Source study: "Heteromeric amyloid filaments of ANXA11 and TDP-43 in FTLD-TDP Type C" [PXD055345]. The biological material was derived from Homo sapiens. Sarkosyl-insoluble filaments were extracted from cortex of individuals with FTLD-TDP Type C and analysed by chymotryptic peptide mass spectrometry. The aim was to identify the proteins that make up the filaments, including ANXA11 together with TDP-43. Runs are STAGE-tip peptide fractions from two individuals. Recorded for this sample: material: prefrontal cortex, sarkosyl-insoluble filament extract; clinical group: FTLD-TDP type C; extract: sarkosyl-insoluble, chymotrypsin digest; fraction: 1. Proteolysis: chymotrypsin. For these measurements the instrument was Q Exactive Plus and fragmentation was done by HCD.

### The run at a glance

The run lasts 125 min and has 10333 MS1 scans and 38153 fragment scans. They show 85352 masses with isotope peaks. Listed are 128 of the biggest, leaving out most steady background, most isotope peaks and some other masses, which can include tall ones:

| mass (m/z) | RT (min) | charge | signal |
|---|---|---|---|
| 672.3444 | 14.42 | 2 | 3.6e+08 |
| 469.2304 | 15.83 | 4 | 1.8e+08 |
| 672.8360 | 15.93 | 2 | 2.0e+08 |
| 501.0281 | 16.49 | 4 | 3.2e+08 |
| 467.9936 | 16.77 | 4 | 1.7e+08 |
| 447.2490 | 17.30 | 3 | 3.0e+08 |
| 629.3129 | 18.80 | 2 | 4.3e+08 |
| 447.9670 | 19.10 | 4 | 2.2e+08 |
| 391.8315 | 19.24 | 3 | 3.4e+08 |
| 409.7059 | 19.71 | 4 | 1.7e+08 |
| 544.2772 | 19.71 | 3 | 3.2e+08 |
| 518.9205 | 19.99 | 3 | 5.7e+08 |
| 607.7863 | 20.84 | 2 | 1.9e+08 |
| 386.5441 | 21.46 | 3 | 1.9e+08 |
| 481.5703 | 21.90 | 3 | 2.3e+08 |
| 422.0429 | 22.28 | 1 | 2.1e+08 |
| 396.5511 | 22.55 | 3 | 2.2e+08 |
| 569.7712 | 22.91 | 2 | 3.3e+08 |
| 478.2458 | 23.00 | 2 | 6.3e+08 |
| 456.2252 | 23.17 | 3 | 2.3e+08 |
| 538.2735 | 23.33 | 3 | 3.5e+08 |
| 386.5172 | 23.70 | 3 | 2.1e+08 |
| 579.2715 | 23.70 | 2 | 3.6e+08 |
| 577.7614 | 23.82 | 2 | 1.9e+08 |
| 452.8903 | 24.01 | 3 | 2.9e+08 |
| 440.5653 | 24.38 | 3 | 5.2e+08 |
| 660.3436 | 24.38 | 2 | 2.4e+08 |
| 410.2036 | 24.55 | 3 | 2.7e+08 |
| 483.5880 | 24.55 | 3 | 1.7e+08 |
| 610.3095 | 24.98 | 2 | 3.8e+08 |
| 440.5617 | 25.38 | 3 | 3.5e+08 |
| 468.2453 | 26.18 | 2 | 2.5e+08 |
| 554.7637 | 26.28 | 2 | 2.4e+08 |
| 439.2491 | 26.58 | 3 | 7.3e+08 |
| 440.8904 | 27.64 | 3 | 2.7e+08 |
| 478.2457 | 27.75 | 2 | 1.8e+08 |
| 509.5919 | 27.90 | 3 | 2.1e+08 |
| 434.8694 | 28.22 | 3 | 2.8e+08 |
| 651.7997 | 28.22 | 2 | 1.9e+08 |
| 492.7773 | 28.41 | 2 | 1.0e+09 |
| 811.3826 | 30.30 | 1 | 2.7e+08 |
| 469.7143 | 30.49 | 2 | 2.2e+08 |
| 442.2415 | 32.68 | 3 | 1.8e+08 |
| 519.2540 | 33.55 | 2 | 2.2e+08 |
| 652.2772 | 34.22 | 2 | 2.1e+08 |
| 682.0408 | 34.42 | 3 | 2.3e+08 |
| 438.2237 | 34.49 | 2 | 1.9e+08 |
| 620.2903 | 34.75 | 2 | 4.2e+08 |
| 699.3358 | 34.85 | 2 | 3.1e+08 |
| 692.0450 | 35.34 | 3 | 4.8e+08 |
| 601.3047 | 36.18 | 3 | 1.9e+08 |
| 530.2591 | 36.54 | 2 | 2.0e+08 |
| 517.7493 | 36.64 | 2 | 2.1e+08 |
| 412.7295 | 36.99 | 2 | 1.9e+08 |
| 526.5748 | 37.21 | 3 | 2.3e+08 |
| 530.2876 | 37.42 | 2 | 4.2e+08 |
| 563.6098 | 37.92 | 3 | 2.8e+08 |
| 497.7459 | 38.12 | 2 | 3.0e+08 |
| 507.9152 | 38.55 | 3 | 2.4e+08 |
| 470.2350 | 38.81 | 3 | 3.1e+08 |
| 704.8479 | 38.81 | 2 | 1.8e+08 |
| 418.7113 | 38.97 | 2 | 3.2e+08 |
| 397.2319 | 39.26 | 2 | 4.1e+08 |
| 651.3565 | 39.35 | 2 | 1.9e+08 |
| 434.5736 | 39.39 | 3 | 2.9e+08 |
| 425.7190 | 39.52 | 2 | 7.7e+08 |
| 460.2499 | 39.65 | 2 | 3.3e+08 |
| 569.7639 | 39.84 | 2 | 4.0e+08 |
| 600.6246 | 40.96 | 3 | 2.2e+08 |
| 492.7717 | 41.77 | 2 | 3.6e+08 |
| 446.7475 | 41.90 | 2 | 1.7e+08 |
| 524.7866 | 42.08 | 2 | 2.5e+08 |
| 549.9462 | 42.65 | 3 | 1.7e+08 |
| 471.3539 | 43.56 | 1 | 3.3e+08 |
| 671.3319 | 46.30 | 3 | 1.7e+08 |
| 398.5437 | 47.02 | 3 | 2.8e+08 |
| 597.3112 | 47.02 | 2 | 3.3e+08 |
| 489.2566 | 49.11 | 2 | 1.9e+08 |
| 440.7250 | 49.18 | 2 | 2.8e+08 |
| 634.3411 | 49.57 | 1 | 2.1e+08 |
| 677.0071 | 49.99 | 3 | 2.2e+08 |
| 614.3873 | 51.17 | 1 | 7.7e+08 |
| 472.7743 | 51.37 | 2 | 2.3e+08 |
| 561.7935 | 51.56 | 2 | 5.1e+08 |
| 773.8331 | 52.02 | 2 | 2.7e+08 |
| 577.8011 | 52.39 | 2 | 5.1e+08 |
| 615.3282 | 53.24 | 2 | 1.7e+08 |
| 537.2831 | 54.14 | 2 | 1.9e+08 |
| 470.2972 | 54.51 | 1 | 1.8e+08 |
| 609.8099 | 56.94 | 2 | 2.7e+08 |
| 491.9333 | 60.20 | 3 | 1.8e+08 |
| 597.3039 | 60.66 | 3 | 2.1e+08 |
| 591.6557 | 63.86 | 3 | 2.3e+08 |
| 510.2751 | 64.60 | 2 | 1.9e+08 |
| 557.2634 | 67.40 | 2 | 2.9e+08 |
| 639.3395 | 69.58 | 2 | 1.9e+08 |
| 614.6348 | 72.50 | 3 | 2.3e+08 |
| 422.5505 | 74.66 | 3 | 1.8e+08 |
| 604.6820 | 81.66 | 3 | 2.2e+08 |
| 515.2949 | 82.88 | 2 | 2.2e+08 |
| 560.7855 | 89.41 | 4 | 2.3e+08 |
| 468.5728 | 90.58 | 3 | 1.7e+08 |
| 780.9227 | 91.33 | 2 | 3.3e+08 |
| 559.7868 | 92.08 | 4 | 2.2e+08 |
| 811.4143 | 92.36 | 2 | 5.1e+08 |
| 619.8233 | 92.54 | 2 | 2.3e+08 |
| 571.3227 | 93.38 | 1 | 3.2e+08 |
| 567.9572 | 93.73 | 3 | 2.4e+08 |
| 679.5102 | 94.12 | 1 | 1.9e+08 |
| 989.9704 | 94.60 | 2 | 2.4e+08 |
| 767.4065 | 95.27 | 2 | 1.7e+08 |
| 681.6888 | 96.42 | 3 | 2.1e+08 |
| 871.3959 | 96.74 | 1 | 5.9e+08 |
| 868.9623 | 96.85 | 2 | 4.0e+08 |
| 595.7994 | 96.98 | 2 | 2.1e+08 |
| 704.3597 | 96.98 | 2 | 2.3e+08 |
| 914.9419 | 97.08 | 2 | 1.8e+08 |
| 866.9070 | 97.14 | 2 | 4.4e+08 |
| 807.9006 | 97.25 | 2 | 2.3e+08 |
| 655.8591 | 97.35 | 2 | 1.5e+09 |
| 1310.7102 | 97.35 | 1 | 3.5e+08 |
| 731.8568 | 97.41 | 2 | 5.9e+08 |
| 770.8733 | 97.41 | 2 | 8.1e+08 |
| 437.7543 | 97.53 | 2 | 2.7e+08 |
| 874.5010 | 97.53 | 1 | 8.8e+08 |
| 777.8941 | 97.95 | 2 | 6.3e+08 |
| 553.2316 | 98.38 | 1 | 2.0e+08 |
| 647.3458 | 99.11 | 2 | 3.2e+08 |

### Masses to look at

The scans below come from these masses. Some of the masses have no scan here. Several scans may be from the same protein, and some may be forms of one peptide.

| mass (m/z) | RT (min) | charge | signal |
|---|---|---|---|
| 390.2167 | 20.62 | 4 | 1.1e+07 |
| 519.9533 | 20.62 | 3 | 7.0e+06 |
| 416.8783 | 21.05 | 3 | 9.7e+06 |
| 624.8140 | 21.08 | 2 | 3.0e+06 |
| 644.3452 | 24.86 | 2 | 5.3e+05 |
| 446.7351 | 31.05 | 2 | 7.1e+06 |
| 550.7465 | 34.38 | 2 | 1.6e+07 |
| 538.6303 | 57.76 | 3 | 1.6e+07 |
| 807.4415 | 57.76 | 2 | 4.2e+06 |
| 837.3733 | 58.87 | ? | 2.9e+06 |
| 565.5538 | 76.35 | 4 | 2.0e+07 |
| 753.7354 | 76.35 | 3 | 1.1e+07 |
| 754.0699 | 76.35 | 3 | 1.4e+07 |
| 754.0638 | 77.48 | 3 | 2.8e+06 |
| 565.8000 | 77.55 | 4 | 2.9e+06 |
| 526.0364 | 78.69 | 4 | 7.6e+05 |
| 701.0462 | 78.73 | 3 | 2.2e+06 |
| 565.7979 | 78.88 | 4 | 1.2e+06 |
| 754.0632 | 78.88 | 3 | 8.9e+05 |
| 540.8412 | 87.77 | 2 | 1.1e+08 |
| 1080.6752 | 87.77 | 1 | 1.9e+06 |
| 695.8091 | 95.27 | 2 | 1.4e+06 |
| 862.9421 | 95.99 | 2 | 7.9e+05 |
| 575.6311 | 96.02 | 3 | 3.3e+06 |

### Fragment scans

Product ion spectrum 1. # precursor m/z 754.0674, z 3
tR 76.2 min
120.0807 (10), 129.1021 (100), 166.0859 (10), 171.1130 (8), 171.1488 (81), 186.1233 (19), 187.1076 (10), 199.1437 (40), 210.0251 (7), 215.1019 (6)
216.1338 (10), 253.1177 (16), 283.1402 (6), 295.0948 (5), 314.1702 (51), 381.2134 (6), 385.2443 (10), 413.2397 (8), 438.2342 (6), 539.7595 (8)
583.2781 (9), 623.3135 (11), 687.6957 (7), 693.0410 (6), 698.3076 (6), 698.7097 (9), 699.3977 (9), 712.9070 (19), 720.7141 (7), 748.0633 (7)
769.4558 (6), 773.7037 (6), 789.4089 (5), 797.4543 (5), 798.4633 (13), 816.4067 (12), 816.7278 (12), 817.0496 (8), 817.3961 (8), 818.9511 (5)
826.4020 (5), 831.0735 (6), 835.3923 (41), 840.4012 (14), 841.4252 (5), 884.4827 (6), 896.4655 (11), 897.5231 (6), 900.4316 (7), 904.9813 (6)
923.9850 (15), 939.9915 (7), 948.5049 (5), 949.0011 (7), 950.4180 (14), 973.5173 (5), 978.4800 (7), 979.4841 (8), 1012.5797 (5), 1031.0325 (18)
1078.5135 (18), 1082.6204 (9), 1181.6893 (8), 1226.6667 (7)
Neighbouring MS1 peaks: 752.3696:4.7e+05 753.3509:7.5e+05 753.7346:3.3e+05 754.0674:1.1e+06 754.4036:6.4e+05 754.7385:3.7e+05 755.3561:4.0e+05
Assigned peaks: {"y1 +F": 166.0859, "y2 +S": 253.1177, "y3 +K": 381.2134, "y4 +G": 438.2342, "y6 +AN": 623.3135, "y8 +PD": 835.3923, "y9 +D": 950.4180, "y10 +K": 1078.5135, "y10^2": 539.7595, "y18^2": 923.9850, "y19^2 +V": 973.5173, "y20^2 +D": 1031.0325, "y21^3 +V": 720.7141, "b2 +VV": 199.1437, "b3 +D": 314.1702, "b4 +V": 413.2397, "b8": 798.4633, "b11 +VNA": 1082.6204, "b12 +V": 1181.6893, "b14^2 +KD": 712.9070, "b16^2 +PD": 818.9511, "b19^2 +ANG": 939.9915, "a2": 171.1488, "a4": 385.2443, "prec-17^3": 748.0633, "int(GI)": 171.1130, "int(KG)": 186.1233, "int(VS)": 187.1076, "int(VD)": 215.1019, "int(SK)": 216.1338, "int(PDANGK)": 583.2781, "imm. F": 120.0807}
Proposed sequence: VVDVSKGIVNAVKDPDANGKSF with an M+1 precursor (prob. 99%)
Source protein: NADH dehydrogenase [ubiquinone] 1 alpha subcomplex subunit 9, mitochondrial (NDUFA9, Q16795)

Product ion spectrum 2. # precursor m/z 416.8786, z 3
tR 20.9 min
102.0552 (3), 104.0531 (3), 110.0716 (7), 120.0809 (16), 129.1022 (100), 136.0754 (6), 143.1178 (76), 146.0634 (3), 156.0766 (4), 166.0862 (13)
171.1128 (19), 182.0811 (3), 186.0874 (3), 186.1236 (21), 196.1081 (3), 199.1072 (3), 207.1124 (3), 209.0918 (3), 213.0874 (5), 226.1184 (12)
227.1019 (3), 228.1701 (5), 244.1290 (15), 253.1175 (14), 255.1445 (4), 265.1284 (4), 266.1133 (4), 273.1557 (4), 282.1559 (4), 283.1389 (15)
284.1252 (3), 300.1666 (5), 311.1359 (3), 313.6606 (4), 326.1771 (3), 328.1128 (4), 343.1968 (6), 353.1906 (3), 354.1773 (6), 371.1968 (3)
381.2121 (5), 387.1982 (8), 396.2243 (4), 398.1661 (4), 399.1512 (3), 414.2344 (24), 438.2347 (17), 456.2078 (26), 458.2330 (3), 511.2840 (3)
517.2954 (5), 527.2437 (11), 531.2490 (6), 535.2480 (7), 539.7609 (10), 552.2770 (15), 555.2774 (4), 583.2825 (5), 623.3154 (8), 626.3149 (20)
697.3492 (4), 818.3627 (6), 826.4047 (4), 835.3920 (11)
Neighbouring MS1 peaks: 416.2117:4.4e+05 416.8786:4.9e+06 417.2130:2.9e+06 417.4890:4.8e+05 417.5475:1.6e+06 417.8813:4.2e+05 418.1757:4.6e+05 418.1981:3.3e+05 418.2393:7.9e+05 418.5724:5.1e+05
Assigned peaks: {"y1 +F": 166.0862, "y2 +S": 253.1175, "y3 +K": 381.2121, "y4 +G": 438.2347, "y5 +N": 552.2770, "y6 +A": 623.3154, "y8 +PD": 835.3920, "y10^2 +KD": 539.7609, "b2 +AV": 171.1128, "b4 +KD": 414.2344, "b5 +P": 511.2840, "b6 +D": 626.3149, "b6^2": 313.6606, "b7 +A": 697.3492, "y5-17": 535.2480, "y8-17": 818.3627, "y10-17^2": 531.2490, "b4-18": 396.2243, "b4-17^2": 199.1072, "a2": 143.1178, "int(AN)": 186.0874, "int(GK)": 186.1236, "int(DP)": 213.0874, "int(VK)": 228.1701, "int(KD)": 244.1290, "int(GKS-18)": 255.1445, "int(GKS)": 273.1557, "int(PDA)": 284.1252, "int(NGK)": 300.1666, "int(DPD)": 328.1128, "int(VKD)": 343.1968, "int(NGKS)": 387.1982, "int(PDAN)": 398.1661, "int(DPDA)": 399.1512, "int(KDPD)": 456.2078, "int(PDANGK)": 583.2825, "imm. F": 120.0809}
Proposed sequence: AVKDPDANGKSF (prob. 99%)
Source protein: NADH dehydrogenase [ubiquinone] 1 alpha subcomplex subunit 9, mitochondrial (NDUFA9, Q16795)

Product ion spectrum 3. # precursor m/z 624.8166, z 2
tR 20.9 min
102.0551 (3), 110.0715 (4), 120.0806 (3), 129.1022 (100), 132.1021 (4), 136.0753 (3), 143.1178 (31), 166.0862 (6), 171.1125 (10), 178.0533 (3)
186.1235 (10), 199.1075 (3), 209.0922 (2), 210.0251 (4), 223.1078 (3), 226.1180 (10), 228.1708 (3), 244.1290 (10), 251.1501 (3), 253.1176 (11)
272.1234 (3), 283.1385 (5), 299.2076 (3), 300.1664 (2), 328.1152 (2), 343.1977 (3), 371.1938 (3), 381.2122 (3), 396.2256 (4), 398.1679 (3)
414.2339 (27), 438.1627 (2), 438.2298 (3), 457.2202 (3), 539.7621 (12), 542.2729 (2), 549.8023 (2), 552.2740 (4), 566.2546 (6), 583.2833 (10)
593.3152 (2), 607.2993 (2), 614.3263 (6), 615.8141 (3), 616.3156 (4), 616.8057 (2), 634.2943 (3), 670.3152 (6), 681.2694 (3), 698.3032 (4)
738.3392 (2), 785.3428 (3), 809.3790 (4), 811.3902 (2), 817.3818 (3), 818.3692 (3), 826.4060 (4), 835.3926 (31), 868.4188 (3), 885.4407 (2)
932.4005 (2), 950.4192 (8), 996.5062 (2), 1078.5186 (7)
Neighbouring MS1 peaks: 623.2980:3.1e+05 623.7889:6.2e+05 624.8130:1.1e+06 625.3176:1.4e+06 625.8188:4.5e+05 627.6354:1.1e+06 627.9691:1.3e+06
The same neutral mass as scan 2, at another charge and at about the same time. Shared peaks include scan 2's b4, y1, y2, y3, y4, y5, y8 and y10^2.
Assigned peaks: {"y1 +F": 166.0862, "y2 +S": 253.1176, "y3 +K": 381.2122, "y4 +G": 438.2298, "y5 +N": 552.2740, "y7 +DA": 738.3392, "y8 +P": 835.3926, "y9 +D": 950.4192, "y10 +K": 1078.5186, "y10^2": 539.7621, "b2 +AV": 171.1125, "b3 +K": 299.2076, "b4 +D": 414.2339, "b8": 811.3902, "b9 +G": 868.4188, "b10 +K": 996.5062, "b11^2 +S": 542.2729, "y8-18": 817.3818, "y8-17": 818.3692, "y9-18": 932.4005, "b4-18": 396.2256, "a2": 143.1178, "prec-18^2": 615.8141, "int(GK)": 186.1235, "int(VK)": 228.1708, "int(KD)": 244.1290, "int(NGK)": 300.1664, "int(DPD)": 328.1152, "int(VKD)": 343.1977, "int(PDAN)": 398.1679, "int(PDANGK)": 583.2833, "imm. F": 120.0806, "prec-18^2+i": 616.3156}
Proposed sequence: AVKDPDANGKSF (prob. 99%)
Source protein: NADH dehydrogenase [ubiquinone] 1 alpha subcomplex subunit 9, mitochondrial (NDUFA9, Q16795)

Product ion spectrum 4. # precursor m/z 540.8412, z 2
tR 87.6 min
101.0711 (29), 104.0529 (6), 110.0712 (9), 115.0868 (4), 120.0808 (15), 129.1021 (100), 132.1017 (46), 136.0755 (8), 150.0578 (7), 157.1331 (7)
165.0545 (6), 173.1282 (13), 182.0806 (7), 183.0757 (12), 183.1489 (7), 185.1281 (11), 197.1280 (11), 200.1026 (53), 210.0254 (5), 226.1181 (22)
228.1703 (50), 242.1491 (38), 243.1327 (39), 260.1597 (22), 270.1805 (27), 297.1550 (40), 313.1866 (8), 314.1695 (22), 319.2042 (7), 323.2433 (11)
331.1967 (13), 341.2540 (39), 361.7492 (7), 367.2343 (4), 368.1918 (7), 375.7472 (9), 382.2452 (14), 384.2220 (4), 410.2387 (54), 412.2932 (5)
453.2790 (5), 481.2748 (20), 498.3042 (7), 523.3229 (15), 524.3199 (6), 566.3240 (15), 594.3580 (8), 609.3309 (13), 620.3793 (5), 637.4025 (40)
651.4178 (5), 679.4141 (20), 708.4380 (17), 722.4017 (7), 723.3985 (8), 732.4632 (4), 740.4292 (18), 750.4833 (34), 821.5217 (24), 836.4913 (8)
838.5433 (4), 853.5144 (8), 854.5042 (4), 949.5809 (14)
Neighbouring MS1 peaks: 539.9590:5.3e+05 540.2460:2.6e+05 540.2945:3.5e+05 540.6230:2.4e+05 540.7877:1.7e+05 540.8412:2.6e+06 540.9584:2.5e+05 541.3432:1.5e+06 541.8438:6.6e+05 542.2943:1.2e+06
Assigned peaks: {"y1 +L": 132.1017, "y2 +Q": 260.1597, "y3 +A": 331.1967, "y7": 740.4292, "y8 +I": 853.5144, "b2 +VK": 228.1703, "b3 +I": 341.2540, "b6 +PQA": 637.4025, "b6^2": 319.2042, "b7 +I": 750.4833, "b7^2": 375.7472, "b8 +A": 821.5217, "b9 +Q": 949.5809, "y2-18": 242.1491, "y2-17": 243.1327, "y3-18": 313.1866, "y3-17": 314.1695, "y7-17": 723.3985, "y8-17": 836.4913, "b3-18": 323.2433, "b6-17": 620.3793, "b7-17^2": 367.2343, "int(PQA)": 297.1550, "int(QAIA)": 384.2220, "int(IPQA)": 410.2387, "int(PQAIA)": 481.2748, "int(PQAIAQ)": 609.3309, "imm. Q": 101.0711}
Proposed sequence: VKIPQAIAQL (prob. 99%)
Source protein: NADH dehydrogenase [ubiquinone] 1 alpha subcomplex subunit 9, mitochondrial (NDUFA9, Q16795)

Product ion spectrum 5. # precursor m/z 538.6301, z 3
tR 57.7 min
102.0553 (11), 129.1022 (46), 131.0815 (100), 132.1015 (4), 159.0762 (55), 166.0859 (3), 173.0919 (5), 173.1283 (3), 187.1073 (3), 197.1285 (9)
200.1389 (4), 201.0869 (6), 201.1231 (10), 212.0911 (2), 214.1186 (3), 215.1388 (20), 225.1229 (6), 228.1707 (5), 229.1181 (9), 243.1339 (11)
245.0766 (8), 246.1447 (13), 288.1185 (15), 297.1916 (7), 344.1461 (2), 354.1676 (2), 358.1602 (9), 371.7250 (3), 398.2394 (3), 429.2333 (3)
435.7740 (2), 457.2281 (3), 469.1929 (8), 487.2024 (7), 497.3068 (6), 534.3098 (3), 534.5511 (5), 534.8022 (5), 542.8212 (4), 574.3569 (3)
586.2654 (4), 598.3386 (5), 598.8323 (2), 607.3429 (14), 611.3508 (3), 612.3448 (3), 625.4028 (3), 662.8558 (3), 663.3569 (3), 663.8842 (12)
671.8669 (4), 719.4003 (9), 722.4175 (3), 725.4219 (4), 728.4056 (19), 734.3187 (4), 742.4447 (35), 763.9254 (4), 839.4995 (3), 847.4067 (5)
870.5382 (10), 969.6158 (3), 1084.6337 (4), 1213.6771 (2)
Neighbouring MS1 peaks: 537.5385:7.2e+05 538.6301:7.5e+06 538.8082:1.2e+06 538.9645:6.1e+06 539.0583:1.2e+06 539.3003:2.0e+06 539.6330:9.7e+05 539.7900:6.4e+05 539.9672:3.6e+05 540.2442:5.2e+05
Assigned peaks: {"y1 +I": 132.1015, "y2 +N": 246.1447, "y5 +KTV": 574.3569, "y7 +PA": 742.4447, "y7^2": 371.7250, "y8 +K": 870.5382, "y8^2": 435.7740, "y9 +V": 969.6158, "y10 +D": 1084.6337, "y10^2": 542.8212, "y11 +E": 1213.6771, "y11^2": 607.3429, "y12^2 +I": 663.8842, "y13^2 +E": 728.4056, "y14^2 +A": 763.9254, "b2 +SA": 159.0762, "b3 +E": 288.1185, "y2-17": 229.1181, "y4-17": 429.2333, "y7-17": 725.4219, "y10-17^2": 534.3098, "y11-18^2": 598.3386, "y11-17^2": 598.8323, "y13-18^2": 719.4003, "a2": 131.0815, "int(AE-28)": 173.0919, "int(TV-28)": 173.1283, "int(AK)": 200.1389, "int(AE)": 201.0869, "int(TV)": 201.1231, "int(VN)": 214.1186, "int(EI-28)": 215.1388, "int(EI-18)": 225.1229, "int(VK)": 228.1707, "int(EI)": 243.1339, "int(ED)": 245.0766, "int(KPA)": 297.1916, "int(EDV)": 344.1461, "int(IED)": 358.1602, "int(PAKT)": 398.2394, "int(IEDV)": 457.2281, "int(EIED)": 487.2024, "int(PAKTV)": 497.3068, "int(PAKTVN)": 611.3508, "imm. E": 102.0553}
Proposed sequence: SAEIEDVKPAKTVNI (prob. 99%)
Source protein: NADH dehydrogenase [ubiquinone] 1 alpha subcomplex subunit 9, mitochondrial (NDUFA9, Q16795)

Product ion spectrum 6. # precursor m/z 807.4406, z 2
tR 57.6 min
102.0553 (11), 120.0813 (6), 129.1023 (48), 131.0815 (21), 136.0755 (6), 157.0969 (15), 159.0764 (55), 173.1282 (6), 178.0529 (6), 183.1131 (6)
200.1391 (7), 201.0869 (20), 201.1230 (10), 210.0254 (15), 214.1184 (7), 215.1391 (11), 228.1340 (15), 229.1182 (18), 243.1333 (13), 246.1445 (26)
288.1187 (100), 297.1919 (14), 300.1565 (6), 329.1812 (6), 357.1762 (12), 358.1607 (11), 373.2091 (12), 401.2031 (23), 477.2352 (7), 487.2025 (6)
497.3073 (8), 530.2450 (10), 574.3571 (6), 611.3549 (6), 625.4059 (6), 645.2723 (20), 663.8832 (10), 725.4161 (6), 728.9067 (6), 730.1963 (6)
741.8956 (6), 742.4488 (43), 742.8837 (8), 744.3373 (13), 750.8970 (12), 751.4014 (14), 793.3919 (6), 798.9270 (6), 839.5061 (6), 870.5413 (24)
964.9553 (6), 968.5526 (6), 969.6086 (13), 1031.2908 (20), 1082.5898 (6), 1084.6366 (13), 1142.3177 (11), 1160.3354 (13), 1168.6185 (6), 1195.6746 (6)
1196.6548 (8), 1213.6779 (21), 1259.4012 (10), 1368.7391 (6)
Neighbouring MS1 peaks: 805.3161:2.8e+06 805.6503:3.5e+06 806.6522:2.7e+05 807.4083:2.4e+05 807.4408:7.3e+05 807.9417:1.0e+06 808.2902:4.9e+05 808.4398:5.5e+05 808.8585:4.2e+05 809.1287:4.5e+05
The same neutral mass as scan 5, at another charge and at about the same time. The peaks in common include that scan's y2, y5, y7, y8, y9, y10, y11 and y12^2.
Assigned peaks: {"y2 +NI": 246.1445, "y5 +KTV": 574.3571, "y7 +PA": 742.4488, "y8 +K": 870.5413, "y9 +V": 969.6086, "y10 +D": 1084.6366, "y11 +E": 1213.6779, "y12^2 +I": 663.8832, "b2 +SA": 159.0764, "b3 +E": 288.1187, "b4 +I": 401.2031, "b5 +E": 530.2450, "b6 +D": 645.2723, "b7 +V": 744.3373, "b11": 1168.6185, "b13 +TV": 1368.7391, "b14^2 +N": 741.8956, "y2-18": 228.1340, "y2-17": 229.1182, "y7-17": 725.4161, "y11-18": 1195.6746, "y11-17": 1196.6548, "a2": 131.0815, "a4": 373.2091, "prec-17^2": 798.9270, "int(TV-28)": 173.1282, "int(TV-18)": 183.1131, "int(AK)": 200.1391, "int(AE)": 201.0869, "int(TV)": 201.1230, "int(VN)": 214.1184, "int(EI-28)": 215.1391, "int(EI)": 243.1333, "int(KPA)": 297.1919, "int(IED)": 358.1607, "int(EIED)": 487.2025, "int(PAKTV)": 497.3073, "int(PAKTVN)": 611.3549, "imm. E": 102.0553}
Proposed sequence: SAEIEDVKPAKTVNI (prob. 99%)
Source protein: NADH dehydrogenase [ubiquinone] 1 alpha subcomplex subunit 9, mitochondrial (NDUFA9, Q16795)

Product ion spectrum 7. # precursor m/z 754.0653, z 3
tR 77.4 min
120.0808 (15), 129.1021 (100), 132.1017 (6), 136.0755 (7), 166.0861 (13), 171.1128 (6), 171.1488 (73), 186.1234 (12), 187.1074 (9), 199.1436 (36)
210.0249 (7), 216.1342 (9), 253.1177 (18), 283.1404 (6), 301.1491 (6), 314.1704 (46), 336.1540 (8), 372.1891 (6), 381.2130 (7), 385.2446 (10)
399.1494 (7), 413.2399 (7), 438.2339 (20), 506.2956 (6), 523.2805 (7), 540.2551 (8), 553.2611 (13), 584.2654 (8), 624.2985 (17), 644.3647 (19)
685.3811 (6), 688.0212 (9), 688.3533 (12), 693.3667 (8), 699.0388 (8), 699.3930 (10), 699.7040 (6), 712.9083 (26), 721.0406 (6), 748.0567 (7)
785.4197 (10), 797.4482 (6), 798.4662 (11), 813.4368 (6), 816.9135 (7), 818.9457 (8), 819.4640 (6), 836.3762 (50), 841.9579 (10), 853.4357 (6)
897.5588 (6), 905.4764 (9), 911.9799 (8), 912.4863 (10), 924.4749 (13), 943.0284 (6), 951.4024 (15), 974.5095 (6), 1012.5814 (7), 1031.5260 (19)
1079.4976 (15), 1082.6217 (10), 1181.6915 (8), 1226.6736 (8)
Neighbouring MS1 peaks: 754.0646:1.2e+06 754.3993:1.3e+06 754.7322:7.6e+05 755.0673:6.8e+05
Relative to scan 3, this peptide measures about 1011.56 Da heavier. The peaks in common include scan 3's y1, y2, y3 and y4.
Assigned peaks: {"y1 +F": 166.0861, "y2 +S": 253.1177, "y3 +K": 381.2130, "y4 +G": 438.2339, "y5 +N[+0.9840]": 553.2611, "y6 +A": 624.2985, "y8 +PD": 836.3762, "y9 +D": 951.4024, "y10 +K": 1079.4976, "y10^2": 540.2551, "y16^2": 816.9135, "y18^2 +SK": 924.4749, "y20^2 +DV": 1031.5260, "y20^3": 688.0212, "y21^3 +V": 721.0406, "b2 +VV": 199.1436, "b3 +D": 314.1704, "b4 +V": 413.2399, "b7 +SKG": 685.3811, "b8 +I": 798.4662, "b10^2 +VN": 506.2956, "b11 +A": 1082.6217, "b12 +V": 1181.6915, "b14^2 +KD": 712.9083, "b16^2 +PD": 818.9457, "b18^2 +AN[+0.9840]": 911.9799, "a2": 171.1488, "a4": 385.2446, "prec-18^3": 748.0567, "int(GI)": 171.1128, "int(KG)": 186.1234, "int(VS)": 187.1074, "int(SK)": 216.1342, "int(N[+0.9840]GK)": 301.1491, "int(AN[+0.9840]GK)": 372.1891, "int(DPDA)": 399.1494, "int(PDAN[+0.9840]GK)": 584.2654, "imm. F": 120.0808, "y20^3+i": 688.3533, "b18^2+i": 912.4863}
Proposed sequence: VVDVSKGIVNAVKDPDAN[+0.9840]GKSF (prob. 99%)
Source protein: NADH dehydrogenase [ubiquinone] 1 alpha subcomplex subunit 9, mitochondrial (NDUFA9, Q16795)

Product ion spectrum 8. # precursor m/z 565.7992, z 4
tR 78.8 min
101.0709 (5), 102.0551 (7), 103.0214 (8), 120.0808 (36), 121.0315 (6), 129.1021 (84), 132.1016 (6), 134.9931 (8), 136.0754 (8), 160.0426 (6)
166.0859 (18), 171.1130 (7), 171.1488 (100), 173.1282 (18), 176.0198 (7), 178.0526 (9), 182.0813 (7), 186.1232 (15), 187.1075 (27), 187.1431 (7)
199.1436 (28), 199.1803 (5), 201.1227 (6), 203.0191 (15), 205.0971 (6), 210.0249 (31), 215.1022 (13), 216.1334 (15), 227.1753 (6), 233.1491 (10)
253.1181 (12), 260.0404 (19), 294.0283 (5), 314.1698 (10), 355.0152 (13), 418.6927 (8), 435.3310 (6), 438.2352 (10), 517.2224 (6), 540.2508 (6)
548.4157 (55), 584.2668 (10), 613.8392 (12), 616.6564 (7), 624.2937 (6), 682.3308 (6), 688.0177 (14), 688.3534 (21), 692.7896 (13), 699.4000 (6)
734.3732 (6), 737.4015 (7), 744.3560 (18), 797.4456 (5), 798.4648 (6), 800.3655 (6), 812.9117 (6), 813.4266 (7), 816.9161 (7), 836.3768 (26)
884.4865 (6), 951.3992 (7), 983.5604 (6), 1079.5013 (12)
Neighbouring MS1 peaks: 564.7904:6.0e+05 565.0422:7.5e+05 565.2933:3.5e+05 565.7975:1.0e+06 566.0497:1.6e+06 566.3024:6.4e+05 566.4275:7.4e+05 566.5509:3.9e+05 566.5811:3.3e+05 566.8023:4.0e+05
The same neutral mass as scan 7, in a different charge state. Shared peaks include that scan's y4, y6, y8, y9, y10, y10^2, y16^2 and y20^3.
Assigned peaks: {"y1 +F": 166.0859, "y2 +S": 253.1181, "y4 +GK": 438.2352, "y6 +AN[+0.9840]": 624.2937, "y8 +PD": 836.3768, "y8^2": 418.6927, "y9 +D": 951.3992, "y10 +K": 1079.5013, "y10^2": 540.2508, "y13^2 +NAV": 682.3308, "y16^2 +GIV": 816.9161, "y18^3 +SK": 616.6564, "y20^3 +DV": 688.0177, "b2 +VV": 199.1436, "b3 +D": 314.1698, "b8": 798.4648, "a2": 171.1488, "int(PDAN[+0.9840]GK)": 584.2668, "imm. F": 120.0808, "y20^3+i": 688.3534}
Proposed sequence: VVDVSKGIVNAVKDPDAN[+0.9840]GKSF (prob. 95%)
Source protein: NADH dehydrogenase [ubiquinone] 1 alpha subcomplex subunit 9, mitochondrial (NDUFA9, Q16795)

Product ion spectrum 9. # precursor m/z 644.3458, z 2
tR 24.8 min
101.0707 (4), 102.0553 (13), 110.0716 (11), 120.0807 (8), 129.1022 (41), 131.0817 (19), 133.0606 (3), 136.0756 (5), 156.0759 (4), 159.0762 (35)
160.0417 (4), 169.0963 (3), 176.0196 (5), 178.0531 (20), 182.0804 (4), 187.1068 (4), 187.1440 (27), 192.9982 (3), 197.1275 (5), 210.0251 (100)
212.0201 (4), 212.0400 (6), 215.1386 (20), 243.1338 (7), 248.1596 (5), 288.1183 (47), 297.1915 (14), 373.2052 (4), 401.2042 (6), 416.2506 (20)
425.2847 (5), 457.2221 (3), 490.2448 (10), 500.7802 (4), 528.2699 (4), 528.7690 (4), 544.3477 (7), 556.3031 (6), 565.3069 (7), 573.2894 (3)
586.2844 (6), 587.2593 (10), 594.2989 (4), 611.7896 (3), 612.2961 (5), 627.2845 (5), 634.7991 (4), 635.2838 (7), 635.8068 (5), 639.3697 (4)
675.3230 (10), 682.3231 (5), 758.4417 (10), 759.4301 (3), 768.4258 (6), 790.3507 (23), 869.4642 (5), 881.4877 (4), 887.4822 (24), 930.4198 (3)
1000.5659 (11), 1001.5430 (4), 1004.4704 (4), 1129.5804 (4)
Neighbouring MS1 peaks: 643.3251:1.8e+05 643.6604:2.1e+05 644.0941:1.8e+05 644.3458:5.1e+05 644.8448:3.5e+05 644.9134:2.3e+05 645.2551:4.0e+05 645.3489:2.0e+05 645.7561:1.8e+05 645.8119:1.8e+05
Compared with scan 6, this peptide measures about 326.19 Da lighter. Recurring here: scan 6's b2, b3 and b4. Moved by the same mass: that scan's y5 to 248.1596 (y2 here), y7 to 416.2506 (y4 here), y8 to 544.3477 (y5 here), y10 to 758.4417 (y7 here), y11 to 887.4822 (y8 here).
Assigned peaks: {"y2 +KT": 248.1596, "y4 +PA": 416.2506, "y5 +K": 544.3477, "y7 +DV": 758.4417, "y8 +E": 887.4822, "y9 +I": 1000.5659, "y9^2": 500.7802, "y10^2 +E": 565.3069, "b2 +SA": 159.0762, "b3 +E": 288.1183, "b4 +I": 401.2042, "y1-18": 102.0553, "y8-18": 869.4642, "y10-18^2": 556.3031, "a2": 131.0817, "a4": 373.2052, "int(KPA)": 297.1915, "int(KPAK)": 425.2847}
Proposed sequence: SAEIEDVKPAKT (prob. 99%)
Source protein: NADH dehydrogenase [ubiquinone] 1 alpha subcomplex subunit 9, mitochondrial (NDUFA9, Q16795)

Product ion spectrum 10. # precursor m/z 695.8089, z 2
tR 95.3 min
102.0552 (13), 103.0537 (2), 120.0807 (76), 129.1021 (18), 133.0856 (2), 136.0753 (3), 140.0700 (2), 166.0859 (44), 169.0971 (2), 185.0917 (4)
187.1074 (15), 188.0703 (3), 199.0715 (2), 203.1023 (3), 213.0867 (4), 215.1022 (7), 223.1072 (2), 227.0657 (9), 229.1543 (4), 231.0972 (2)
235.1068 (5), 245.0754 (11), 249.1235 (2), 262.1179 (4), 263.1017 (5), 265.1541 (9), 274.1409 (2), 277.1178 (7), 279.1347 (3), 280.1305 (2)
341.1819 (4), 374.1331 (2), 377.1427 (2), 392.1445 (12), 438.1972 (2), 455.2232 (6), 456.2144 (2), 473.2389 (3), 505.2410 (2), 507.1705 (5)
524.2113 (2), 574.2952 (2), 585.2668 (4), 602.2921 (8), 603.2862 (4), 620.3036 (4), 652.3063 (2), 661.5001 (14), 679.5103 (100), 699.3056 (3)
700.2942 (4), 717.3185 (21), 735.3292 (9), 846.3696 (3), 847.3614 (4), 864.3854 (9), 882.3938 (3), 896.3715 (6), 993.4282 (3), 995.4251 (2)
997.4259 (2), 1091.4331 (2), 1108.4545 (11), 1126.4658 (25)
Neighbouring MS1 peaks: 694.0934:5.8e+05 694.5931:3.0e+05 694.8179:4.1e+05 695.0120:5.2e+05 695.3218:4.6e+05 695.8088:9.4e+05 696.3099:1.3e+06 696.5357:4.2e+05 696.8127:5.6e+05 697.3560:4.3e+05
Assigned peaks: {"y1 +F": 166.0859, "y2 +V": 265.1541, "b2 +ET": 231.0972, "b4 +KN": 473.2389, "b5 +F": 620.3036, "b6 +D": 735.3292, "b7 +F": 882.3938, "b9 +ED": 1126.4658, "b2-18": 213.0867, "b3-18": 341.1819, "b4-18": 455.2232, "b5-18": 602.2921, "b6-18": 717.3185, "b7-18": 864.3854, "b8-18": 993.4282, "b9-18": 1108.4545, "a1": 102.0552, "a2": 203.1023, "int(DV-28)": 187.1074, "int(DV)": 215.1022, "int(ED-18)": 227.0657, "int(FD-28)": 235.1068, "int(ED)": 245.0754, "int(FE-28)": 249.1235, "int(NF)": 262.1179, "int(FD)": 263.1017, "int(FE)": 277.1178, "int(DFE-18)": 374.1331, "int(NFD)": 377.1427, "int(DFE)": 392.1445, "int(KNFD)": 505.2410, "int(DFED)": 507.1705, "int(NFDF)": 524.2113, "imm. F": 120.0807}
Proposed sequence: ETKNFDFEDVF (prob. 99%)
Source protein: NADH dehydrogenase [ubiquinone] 1 alpha subcomplex subunit 9, mitochondrial (NDUFA9, Q16795)

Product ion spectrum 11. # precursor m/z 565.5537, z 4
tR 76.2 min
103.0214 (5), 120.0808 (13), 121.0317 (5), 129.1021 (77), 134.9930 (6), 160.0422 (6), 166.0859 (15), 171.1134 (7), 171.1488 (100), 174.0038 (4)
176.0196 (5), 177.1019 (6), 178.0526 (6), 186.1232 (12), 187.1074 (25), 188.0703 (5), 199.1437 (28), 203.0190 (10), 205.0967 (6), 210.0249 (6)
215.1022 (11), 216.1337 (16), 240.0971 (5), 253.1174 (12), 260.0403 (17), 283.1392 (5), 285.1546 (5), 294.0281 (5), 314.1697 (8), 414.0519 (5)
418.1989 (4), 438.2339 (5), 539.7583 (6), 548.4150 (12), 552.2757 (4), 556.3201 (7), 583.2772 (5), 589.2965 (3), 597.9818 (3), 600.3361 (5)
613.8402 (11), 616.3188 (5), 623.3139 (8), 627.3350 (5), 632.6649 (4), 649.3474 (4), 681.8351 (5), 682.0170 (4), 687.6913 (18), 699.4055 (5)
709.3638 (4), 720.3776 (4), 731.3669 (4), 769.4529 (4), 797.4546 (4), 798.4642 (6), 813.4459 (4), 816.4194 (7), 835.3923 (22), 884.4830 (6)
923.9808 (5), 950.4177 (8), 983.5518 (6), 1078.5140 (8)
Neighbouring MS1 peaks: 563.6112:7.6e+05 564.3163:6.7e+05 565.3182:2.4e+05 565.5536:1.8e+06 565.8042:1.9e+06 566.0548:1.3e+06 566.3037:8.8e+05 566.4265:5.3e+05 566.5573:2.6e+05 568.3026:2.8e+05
Relative to scan 8, this peptide measures about 0.98 Da lighter. Recurring here: that scan's b2, b3, b8, y1, y2 and y4. Shifted by that mass, divided by the ion's charge: that scan's y6 to 623.3139, y8 to 835.3923, y8^2 to 418.1989, y9 to 950.4177, y10 to 1078.5140.
Assigned peaks: {"y1 +F": 166.0859, "y2 +S": 253.1174, "y4 +GK": 438.2339, "y5 +N": 552.2757, "y6 +A": 623.3139, "y8 +PD": 835.3923, "y8^2": 418.1989, "y9 +D": 950.4177, "y10 +K": 1078.5140, "y10^2": 539.7583, "y11^2 +V": 589.2965, "y13^2 +NA": 681.8351, "y14^2 +V": 731.3669, "y16^2 +GI": 816.4194, "y18^2 +SK": 923.9808, "y18^3": 616.3188, "y19^3 +V": 649.3474, "y20^3 +D": 687.6913, "b2 +VV": 199.1437, "b3 +D": 314.1697, "b8": 798.4642, "a2": 171.1488, "int(GI)": 171.1134, "int(KG)": 186.1232, "int(VS)": 187.1074, "int(VD)": 215.1022, "int(SK)": 216.1337, "int(VNA)": 285.1546, "int(PDANGK)": 583.2772, "imm. F": 120.0808}
Proposed sequence: VVDVSKGIVNAVKDPDANGKSF (prob. 99%)
Source protein: NADH dehydrogenase [ubiquinone] 1 alpha subcomplex subunit 9, mitochondrial (NDUFA9, Q16795)

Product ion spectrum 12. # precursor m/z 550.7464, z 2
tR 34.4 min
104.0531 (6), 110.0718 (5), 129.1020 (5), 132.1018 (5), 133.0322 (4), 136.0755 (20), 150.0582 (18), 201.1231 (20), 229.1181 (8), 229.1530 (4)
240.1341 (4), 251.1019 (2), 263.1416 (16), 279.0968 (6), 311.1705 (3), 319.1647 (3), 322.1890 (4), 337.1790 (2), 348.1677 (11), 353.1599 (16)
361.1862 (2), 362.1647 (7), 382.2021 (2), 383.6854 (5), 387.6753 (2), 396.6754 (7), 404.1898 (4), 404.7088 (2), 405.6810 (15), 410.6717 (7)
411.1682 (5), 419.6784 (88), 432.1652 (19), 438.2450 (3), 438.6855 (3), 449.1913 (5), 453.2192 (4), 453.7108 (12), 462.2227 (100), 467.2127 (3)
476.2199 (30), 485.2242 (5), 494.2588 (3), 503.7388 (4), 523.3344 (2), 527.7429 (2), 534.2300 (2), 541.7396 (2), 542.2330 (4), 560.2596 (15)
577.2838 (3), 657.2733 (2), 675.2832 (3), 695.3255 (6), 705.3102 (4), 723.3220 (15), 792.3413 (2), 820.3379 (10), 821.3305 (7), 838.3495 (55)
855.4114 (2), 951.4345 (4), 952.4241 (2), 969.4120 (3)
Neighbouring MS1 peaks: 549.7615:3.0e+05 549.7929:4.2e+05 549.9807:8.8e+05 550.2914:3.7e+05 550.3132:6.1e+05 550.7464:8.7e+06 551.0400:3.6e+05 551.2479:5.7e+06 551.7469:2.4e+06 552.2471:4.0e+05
Assigned peaks: {"y1 +M": 150.0582, "y2 +I": 263.1416, "b3 +RC[+57.0215]D": 432.1652, "b4 +K": 560.2596, "b5 +Y": 723.3220, "b5^2": 362.1647, "b6 +D": 838.3495, "b6^2": 419.6784, "b7 +I": 951.4345, "b7^2": 476.2199, "b5-18": 705.3102, "b5-18^2": 353.1599, "b6-18": 820.3379, "b6-17": 821.3305, "b6-18^2": 410.6717, "b6-17^2": 411.1682, "b7-18^2": 467.2127, "a5": 695.3255, "prec-18^2": 541.7396, "prec-17^2": 542.2330, "int(DI-28)": 201.1231, "int(DI)": 229.1181, "int(YD-28)": 251.1019, "int(YD)": 279.0968, "imm. M": 104.0531, "imm. Y": 136.0755}
Proposed sequence: RC[+57.0215]DKYDIM (prob. 99%)
Source protein: NADH dehydrogenase [ubiquinone] 1 alpha subcomplex subunit 9, mitochondrial (NDUFA9, Q16795)

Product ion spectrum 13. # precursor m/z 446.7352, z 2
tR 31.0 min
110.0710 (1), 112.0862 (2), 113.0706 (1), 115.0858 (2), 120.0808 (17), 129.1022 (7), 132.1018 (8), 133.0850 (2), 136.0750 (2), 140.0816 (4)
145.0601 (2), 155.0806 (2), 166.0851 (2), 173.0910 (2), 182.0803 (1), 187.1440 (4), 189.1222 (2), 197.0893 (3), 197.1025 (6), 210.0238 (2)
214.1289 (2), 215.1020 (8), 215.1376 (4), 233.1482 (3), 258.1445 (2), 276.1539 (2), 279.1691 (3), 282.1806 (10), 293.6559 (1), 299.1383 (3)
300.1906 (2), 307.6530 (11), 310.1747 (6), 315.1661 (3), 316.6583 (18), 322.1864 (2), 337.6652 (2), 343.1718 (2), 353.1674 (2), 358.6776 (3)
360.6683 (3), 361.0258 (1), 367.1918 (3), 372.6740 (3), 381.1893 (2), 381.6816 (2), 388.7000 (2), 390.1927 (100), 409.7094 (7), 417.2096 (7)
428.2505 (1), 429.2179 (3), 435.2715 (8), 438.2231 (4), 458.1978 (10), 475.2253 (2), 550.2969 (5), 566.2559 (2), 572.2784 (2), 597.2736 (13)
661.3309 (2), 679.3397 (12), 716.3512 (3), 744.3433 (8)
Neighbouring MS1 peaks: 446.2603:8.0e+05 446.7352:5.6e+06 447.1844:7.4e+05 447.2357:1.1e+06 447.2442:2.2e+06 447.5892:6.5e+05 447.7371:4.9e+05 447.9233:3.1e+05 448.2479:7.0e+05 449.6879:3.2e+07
Assigned peaks: {"y1 +L": 132.1018, "y2 +F": 279.1691, "y3 +R": 435.2715, "y4 +D": 550.2969, "y5 +E": 679.3397, "b2 +GR": 214.1289, "b3 +E": 343.1718, "b4 +D": 458.1978, "b5^2 +R": 307.6530, "b6^2 +F": 381.1893, "y5-18": 661.3309, "y6-17^2": 409.7094, "b2-17": 197.1025, "b5-17": 597.2736, "b5-17^2": 299.1383, "b6-17": 744.3433, "b6-17^2": 372.6740, "prec-17^2": 438.2231, "imm. R-17": 112.0862, "imm. F": 120.0808}
Proposed sequence: GREDRFL (prob. 99%)
Source protein: NADH dehydrogenase [ubiquinone] 1 alpha subcomplex subunit 9, mitochondrial (NDUFA9, Q16795)

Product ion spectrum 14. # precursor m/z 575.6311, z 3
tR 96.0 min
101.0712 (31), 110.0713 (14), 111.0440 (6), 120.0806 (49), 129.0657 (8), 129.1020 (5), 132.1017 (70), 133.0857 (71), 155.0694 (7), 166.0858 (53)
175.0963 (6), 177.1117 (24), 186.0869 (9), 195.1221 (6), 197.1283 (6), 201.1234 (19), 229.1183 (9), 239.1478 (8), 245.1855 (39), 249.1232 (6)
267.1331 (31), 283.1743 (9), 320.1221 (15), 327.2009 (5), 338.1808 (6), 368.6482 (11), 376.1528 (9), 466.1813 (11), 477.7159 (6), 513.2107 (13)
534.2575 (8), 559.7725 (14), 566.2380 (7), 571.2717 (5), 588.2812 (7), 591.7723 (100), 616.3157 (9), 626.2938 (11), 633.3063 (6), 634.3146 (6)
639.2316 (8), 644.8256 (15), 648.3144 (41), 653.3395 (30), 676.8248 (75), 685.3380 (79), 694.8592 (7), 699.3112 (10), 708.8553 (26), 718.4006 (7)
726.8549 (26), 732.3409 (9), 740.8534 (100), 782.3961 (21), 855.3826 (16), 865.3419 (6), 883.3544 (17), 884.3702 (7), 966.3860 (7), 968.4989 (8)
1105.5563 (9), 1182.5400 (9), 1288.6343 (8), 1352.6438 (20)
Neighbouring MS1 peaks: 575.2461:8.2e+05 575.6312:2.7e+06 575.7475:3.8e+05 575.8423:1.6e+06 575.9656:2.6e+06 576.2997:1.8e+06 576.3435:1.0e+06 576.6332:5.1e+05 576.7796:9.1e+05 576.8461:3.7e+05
Assigned peaks: {"y1 +L": 132.1017, "y2 +L": 245.1855, "b2 +DI": 229.1183, "b3 +M[+15.9949]": 376.1528, "b4 +H": 513.2107, "b5 +L": 626.2938, "b6 +R": 782.3961, "b9^2 +PMG": 534.2575, "b10 +D": 1182.5400, "b10^2": 591.7723, "b11^2 +L": 648.3144, "b12 +G": 1352.6438, "b12^2": 676.8248, "b13^2 +Q": 740.8534, "b6-64": 718.4006, "b13-17^2": 732.3409, "a2": 201.1234, "int(GQ)": 186.0869, "imm. Q": 101.0712, "imm. H": 110.0713}
Proposed sequence: DIM[+15.9949]HLRPMGDLGQLL (prob. 99%)
Source protein: NADH dehydrogenase [ubiquinone] 1 alpha subcomplex subunit 9, mitochondrial (NDUFA9, Q16795)

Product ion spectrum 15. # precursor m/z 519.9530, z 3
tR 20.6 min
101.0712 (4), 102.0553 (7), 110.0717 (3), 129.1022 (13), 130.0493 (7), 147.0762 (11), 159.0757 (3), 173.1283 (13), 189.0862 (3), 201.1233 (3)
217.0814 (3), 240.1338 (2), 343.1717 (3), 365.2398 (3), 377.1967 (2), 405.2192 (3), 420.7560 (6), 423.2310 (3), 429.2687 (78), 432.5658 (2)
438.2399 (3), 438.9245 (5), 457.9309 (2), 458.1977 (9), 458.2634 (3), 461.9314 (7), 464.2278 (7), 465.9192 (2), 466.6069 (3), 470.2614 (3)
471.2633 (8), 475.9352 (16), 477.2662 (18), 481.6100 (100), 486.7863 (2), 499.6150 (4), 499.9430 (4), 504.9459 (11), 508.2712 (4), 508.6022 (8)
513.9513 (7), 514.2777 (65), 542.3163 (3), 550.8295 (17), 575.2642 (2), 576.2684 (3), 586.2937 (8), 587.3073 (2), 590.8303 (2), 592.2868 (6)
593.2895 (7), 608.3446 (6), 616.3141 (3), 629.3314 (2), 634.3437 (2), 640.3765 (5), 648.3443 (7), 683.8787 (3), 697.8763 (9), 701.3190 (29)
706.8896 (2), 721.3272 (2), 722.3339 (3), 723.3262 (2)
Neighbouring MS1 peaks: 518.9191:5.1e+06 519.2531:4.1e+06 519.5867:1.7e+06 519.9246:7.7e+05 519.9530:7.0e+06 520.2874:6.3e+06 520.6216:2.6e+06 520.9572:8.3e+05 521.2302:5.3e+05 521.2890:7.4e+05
Assigned peaks: {"y1 +Q": 147.0762, "y7^2": 429.2687, "y8^2 +D": 486.7863, "y9^2 +K": 550.8295, "y10^2 +D": 608.3446, "y11^3 +R": 457.9309, "y12^3 +A": 481.6100, "b3 +DAR": 343.1717, "b4 +D": 458.1977, "b5 +K": 586.2937, "b6 +D": 701.3190, "y1-17": 130.0493, "y7-17^2": 420.7560, "y9-17^2": 542.3163, "b11-17^2": 648.3443, "b12-17^2": 697.8763, "a2": 159.0757, "prec-18^3": 513.9513, "prec-17^3": 514.2777, "int(SI-28)": 173.1283, "int(SI)": 201.1233, "int(ARDK)": 471.2633, "imm. Q": 101.0712, "y11^3+i": 458.2634}
Proposed sequence: DARDKDSIRRVVQ (prob. 90%)
Source protein: NADH dehydrogenase [ubiquinone] 1 alpha subcomplex subunit 9, mitochondrial (NDUFA9, Q16795)

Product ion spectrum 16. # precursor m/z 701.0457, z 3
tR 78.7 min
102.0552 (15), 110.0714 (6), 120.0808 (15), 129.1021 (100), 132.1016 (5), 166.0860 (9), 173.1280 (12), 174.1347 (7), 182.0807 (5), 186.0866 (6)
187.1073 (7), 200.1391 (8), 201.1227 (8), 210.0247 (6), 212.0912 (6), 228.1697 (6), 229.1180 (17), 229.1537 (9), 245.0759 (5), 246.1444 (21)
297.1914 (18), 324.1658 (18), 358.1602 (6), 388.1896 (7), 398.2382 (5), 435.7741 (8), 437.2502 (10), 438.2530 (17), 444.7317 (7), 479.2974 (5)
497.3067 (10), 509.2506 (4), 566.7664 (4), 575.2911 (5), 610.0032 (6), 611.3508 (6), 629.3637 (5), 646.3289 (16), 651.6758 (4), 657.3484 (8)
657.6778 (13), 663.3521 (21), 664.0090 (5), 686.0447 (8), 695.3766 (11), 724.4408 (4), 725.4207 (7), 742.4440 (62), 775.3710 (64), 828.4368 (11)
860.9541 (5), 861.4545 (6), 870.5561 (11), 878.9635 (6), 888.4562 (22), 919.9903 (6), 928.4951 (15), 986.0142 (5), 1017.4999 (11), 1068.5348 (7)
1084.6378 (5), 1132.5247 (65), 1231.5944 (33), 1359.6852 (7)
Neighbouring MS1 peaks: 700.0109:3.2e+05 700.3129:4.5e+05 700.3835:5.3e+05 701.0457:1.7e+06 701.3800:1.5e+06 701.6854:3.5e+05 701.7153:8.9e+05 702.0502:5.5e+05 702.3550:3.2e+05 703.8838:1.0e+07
Against scan 5, this peptide measures about 487.25 Da heavier. Shared peaks include scan 5's y1, y2, y7, y8^2 and y10. Shifted by that mass: that scan's b2 to 646.3289 (b5 here), b3 to 775.3710 (b6 here).
Assigned peaks: {"y1 +I": 132.1016, "y2 +N": 246.1444, "y7": 742.4440, "y8^2 +K": 435.7741, "y10 +DV": 1084.6378, "b4": 575.2911, "b5 +A": 646.3289, "b6 +E": 775.3710, "b6^2": 388.1896, "b7 +I": 888.4562, "b7^2": 444.7317, "b8 +E": 1017.4999, "b8^2": 509.2506, "b9 +D": 1132.5247, "b9^2": 566.7664, "b10 +V": 1231.5944, "b11 +K": 1359.6852, "b14^2 +PAK": 828.4368, "b15^2 +T": 878.9635, "b16^2 +V": 928.4951, "y2-17": 229.1180, "y7-18": 724.4408, "y7-17": 725.4207, "b16-17^2": 919.9903, "prec-17^3": 695.3766, "int(LS-28)": 173.1280, "int(AK)": 200.1391, "int(LS)": 201.1227, "int(VK)": 228.1697, "int(ED)": 245.0759, "int(KPA)": 297.1914, "int(IED)": 358.1602, "int(PAKT)": 398.2382, "int(PAKTV)": 497.3067, "int(PAKTVN)": 611.3508, "imm. E": 102.0552}
Proposed sequence: RW[+31.9898]LSAEIEDVKPAKTVNI (prob. 85%); another sequence or form (prob. 15%)
Source protein: NADH dehydrogenase [ubiquinone] 1 alpha subcomplex subunit 9, mitochondrial (NDUFA9, Q16795)

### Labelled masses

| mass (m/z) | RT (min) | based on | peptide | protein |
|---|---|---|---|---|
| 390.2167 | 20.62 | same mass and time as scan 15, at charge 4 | DARDKDSIRRVVQ | NDUFA9 |
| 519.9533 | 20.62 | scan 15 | DARDKDSIRRVVQ | NDUFA9 |
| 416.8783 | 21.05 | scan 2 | AVKDPDANGKSF | NDUFA9 |
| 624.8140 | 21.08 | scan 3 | AVKDPDANGKSF | NDUFA9 |
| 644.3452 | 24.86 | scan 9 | SAEIEDVKPAKT | NDUFA9 |
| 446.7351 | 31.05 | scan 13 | GREDRFL | NDUFA9 |
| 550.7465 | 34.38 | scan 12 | RC[+57.0215]DKYDIM | NDUFA9 |
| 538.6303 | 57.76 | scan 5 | SAEIEDVKPAKTVNI | NDUFA9 |
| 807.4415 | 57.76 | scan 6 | SAEIEDVKPAKTVNI | NDUFA9 |
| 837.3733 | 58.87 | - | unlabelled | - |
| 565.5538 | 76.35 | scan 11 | VVDVSKGIVNAVKDPDANGKSF | NDUFA9 |
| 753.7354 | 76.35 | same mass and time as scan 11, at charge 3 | VVDVSKGIVNAVKDPDANGKSF | NDUFA9 |
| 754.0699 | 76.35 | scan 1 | VVDVSKGIVNAVKDPDANGKSF with an M+1 precursor | NDUFA9 |
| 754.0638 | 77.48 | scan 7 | VVDVSKGIVNAVKDPDAN[+0.9840]GKSF | NDUFA9 |
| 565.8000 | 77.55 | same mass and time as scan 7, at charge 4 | VVDVSKGIVNAVKDPDAN[+0.9840]GKSF | NDUFA9 |
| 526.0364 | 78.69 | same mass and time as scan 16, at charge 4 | RW[+31.9898]LSAEIEDVKPAKTVNI | NDUFA9 |
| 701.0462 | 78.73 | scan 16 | RW[+31.9898]LSAEIEDVKPAKTVNI | NDUFA9 |
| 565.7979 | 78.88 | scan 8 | VVDVSKGIVNAVKDPDAN[+0.9840]GKSF | NDUFA9 |
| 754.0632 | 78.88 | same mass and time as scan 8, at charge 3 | VVDVSKGIVNAVKDPDAN[+0.9840]GKSF | NDUFA9 |
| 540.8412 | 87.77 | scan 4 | VKIPQAIAQL | NDUFA9 |
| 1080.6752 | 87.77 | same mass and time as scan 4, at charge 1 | VKIPQAIAQL | NDUFA9 |
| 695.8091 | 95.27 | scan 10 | ETKNFDFEDVF | NDUFA9 |
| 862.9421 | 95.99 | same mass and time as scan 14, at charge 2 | DIM[+15.9949]HLRPMGDLGQLL | NDUFA9 |
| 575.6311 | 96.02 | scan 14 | DIM[+15.9949]HLRPMGDLGQLL | NDUFA9 |

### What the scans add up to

- Scans 1, 2, 3, 4, 5, 6, 7, 8, 9, 10, 11, 12, 13, 14, 15 and 16: 11 peptides of NADH dehydrogenase [ubiquinone] 1 alpha subcomplex subunit 9, mitochondrial (NDUFA9, Q16795). These scans cover residues 85-104, 109-121, 135-155, 208-214, 242-263 and 360-377 of its 377 residues.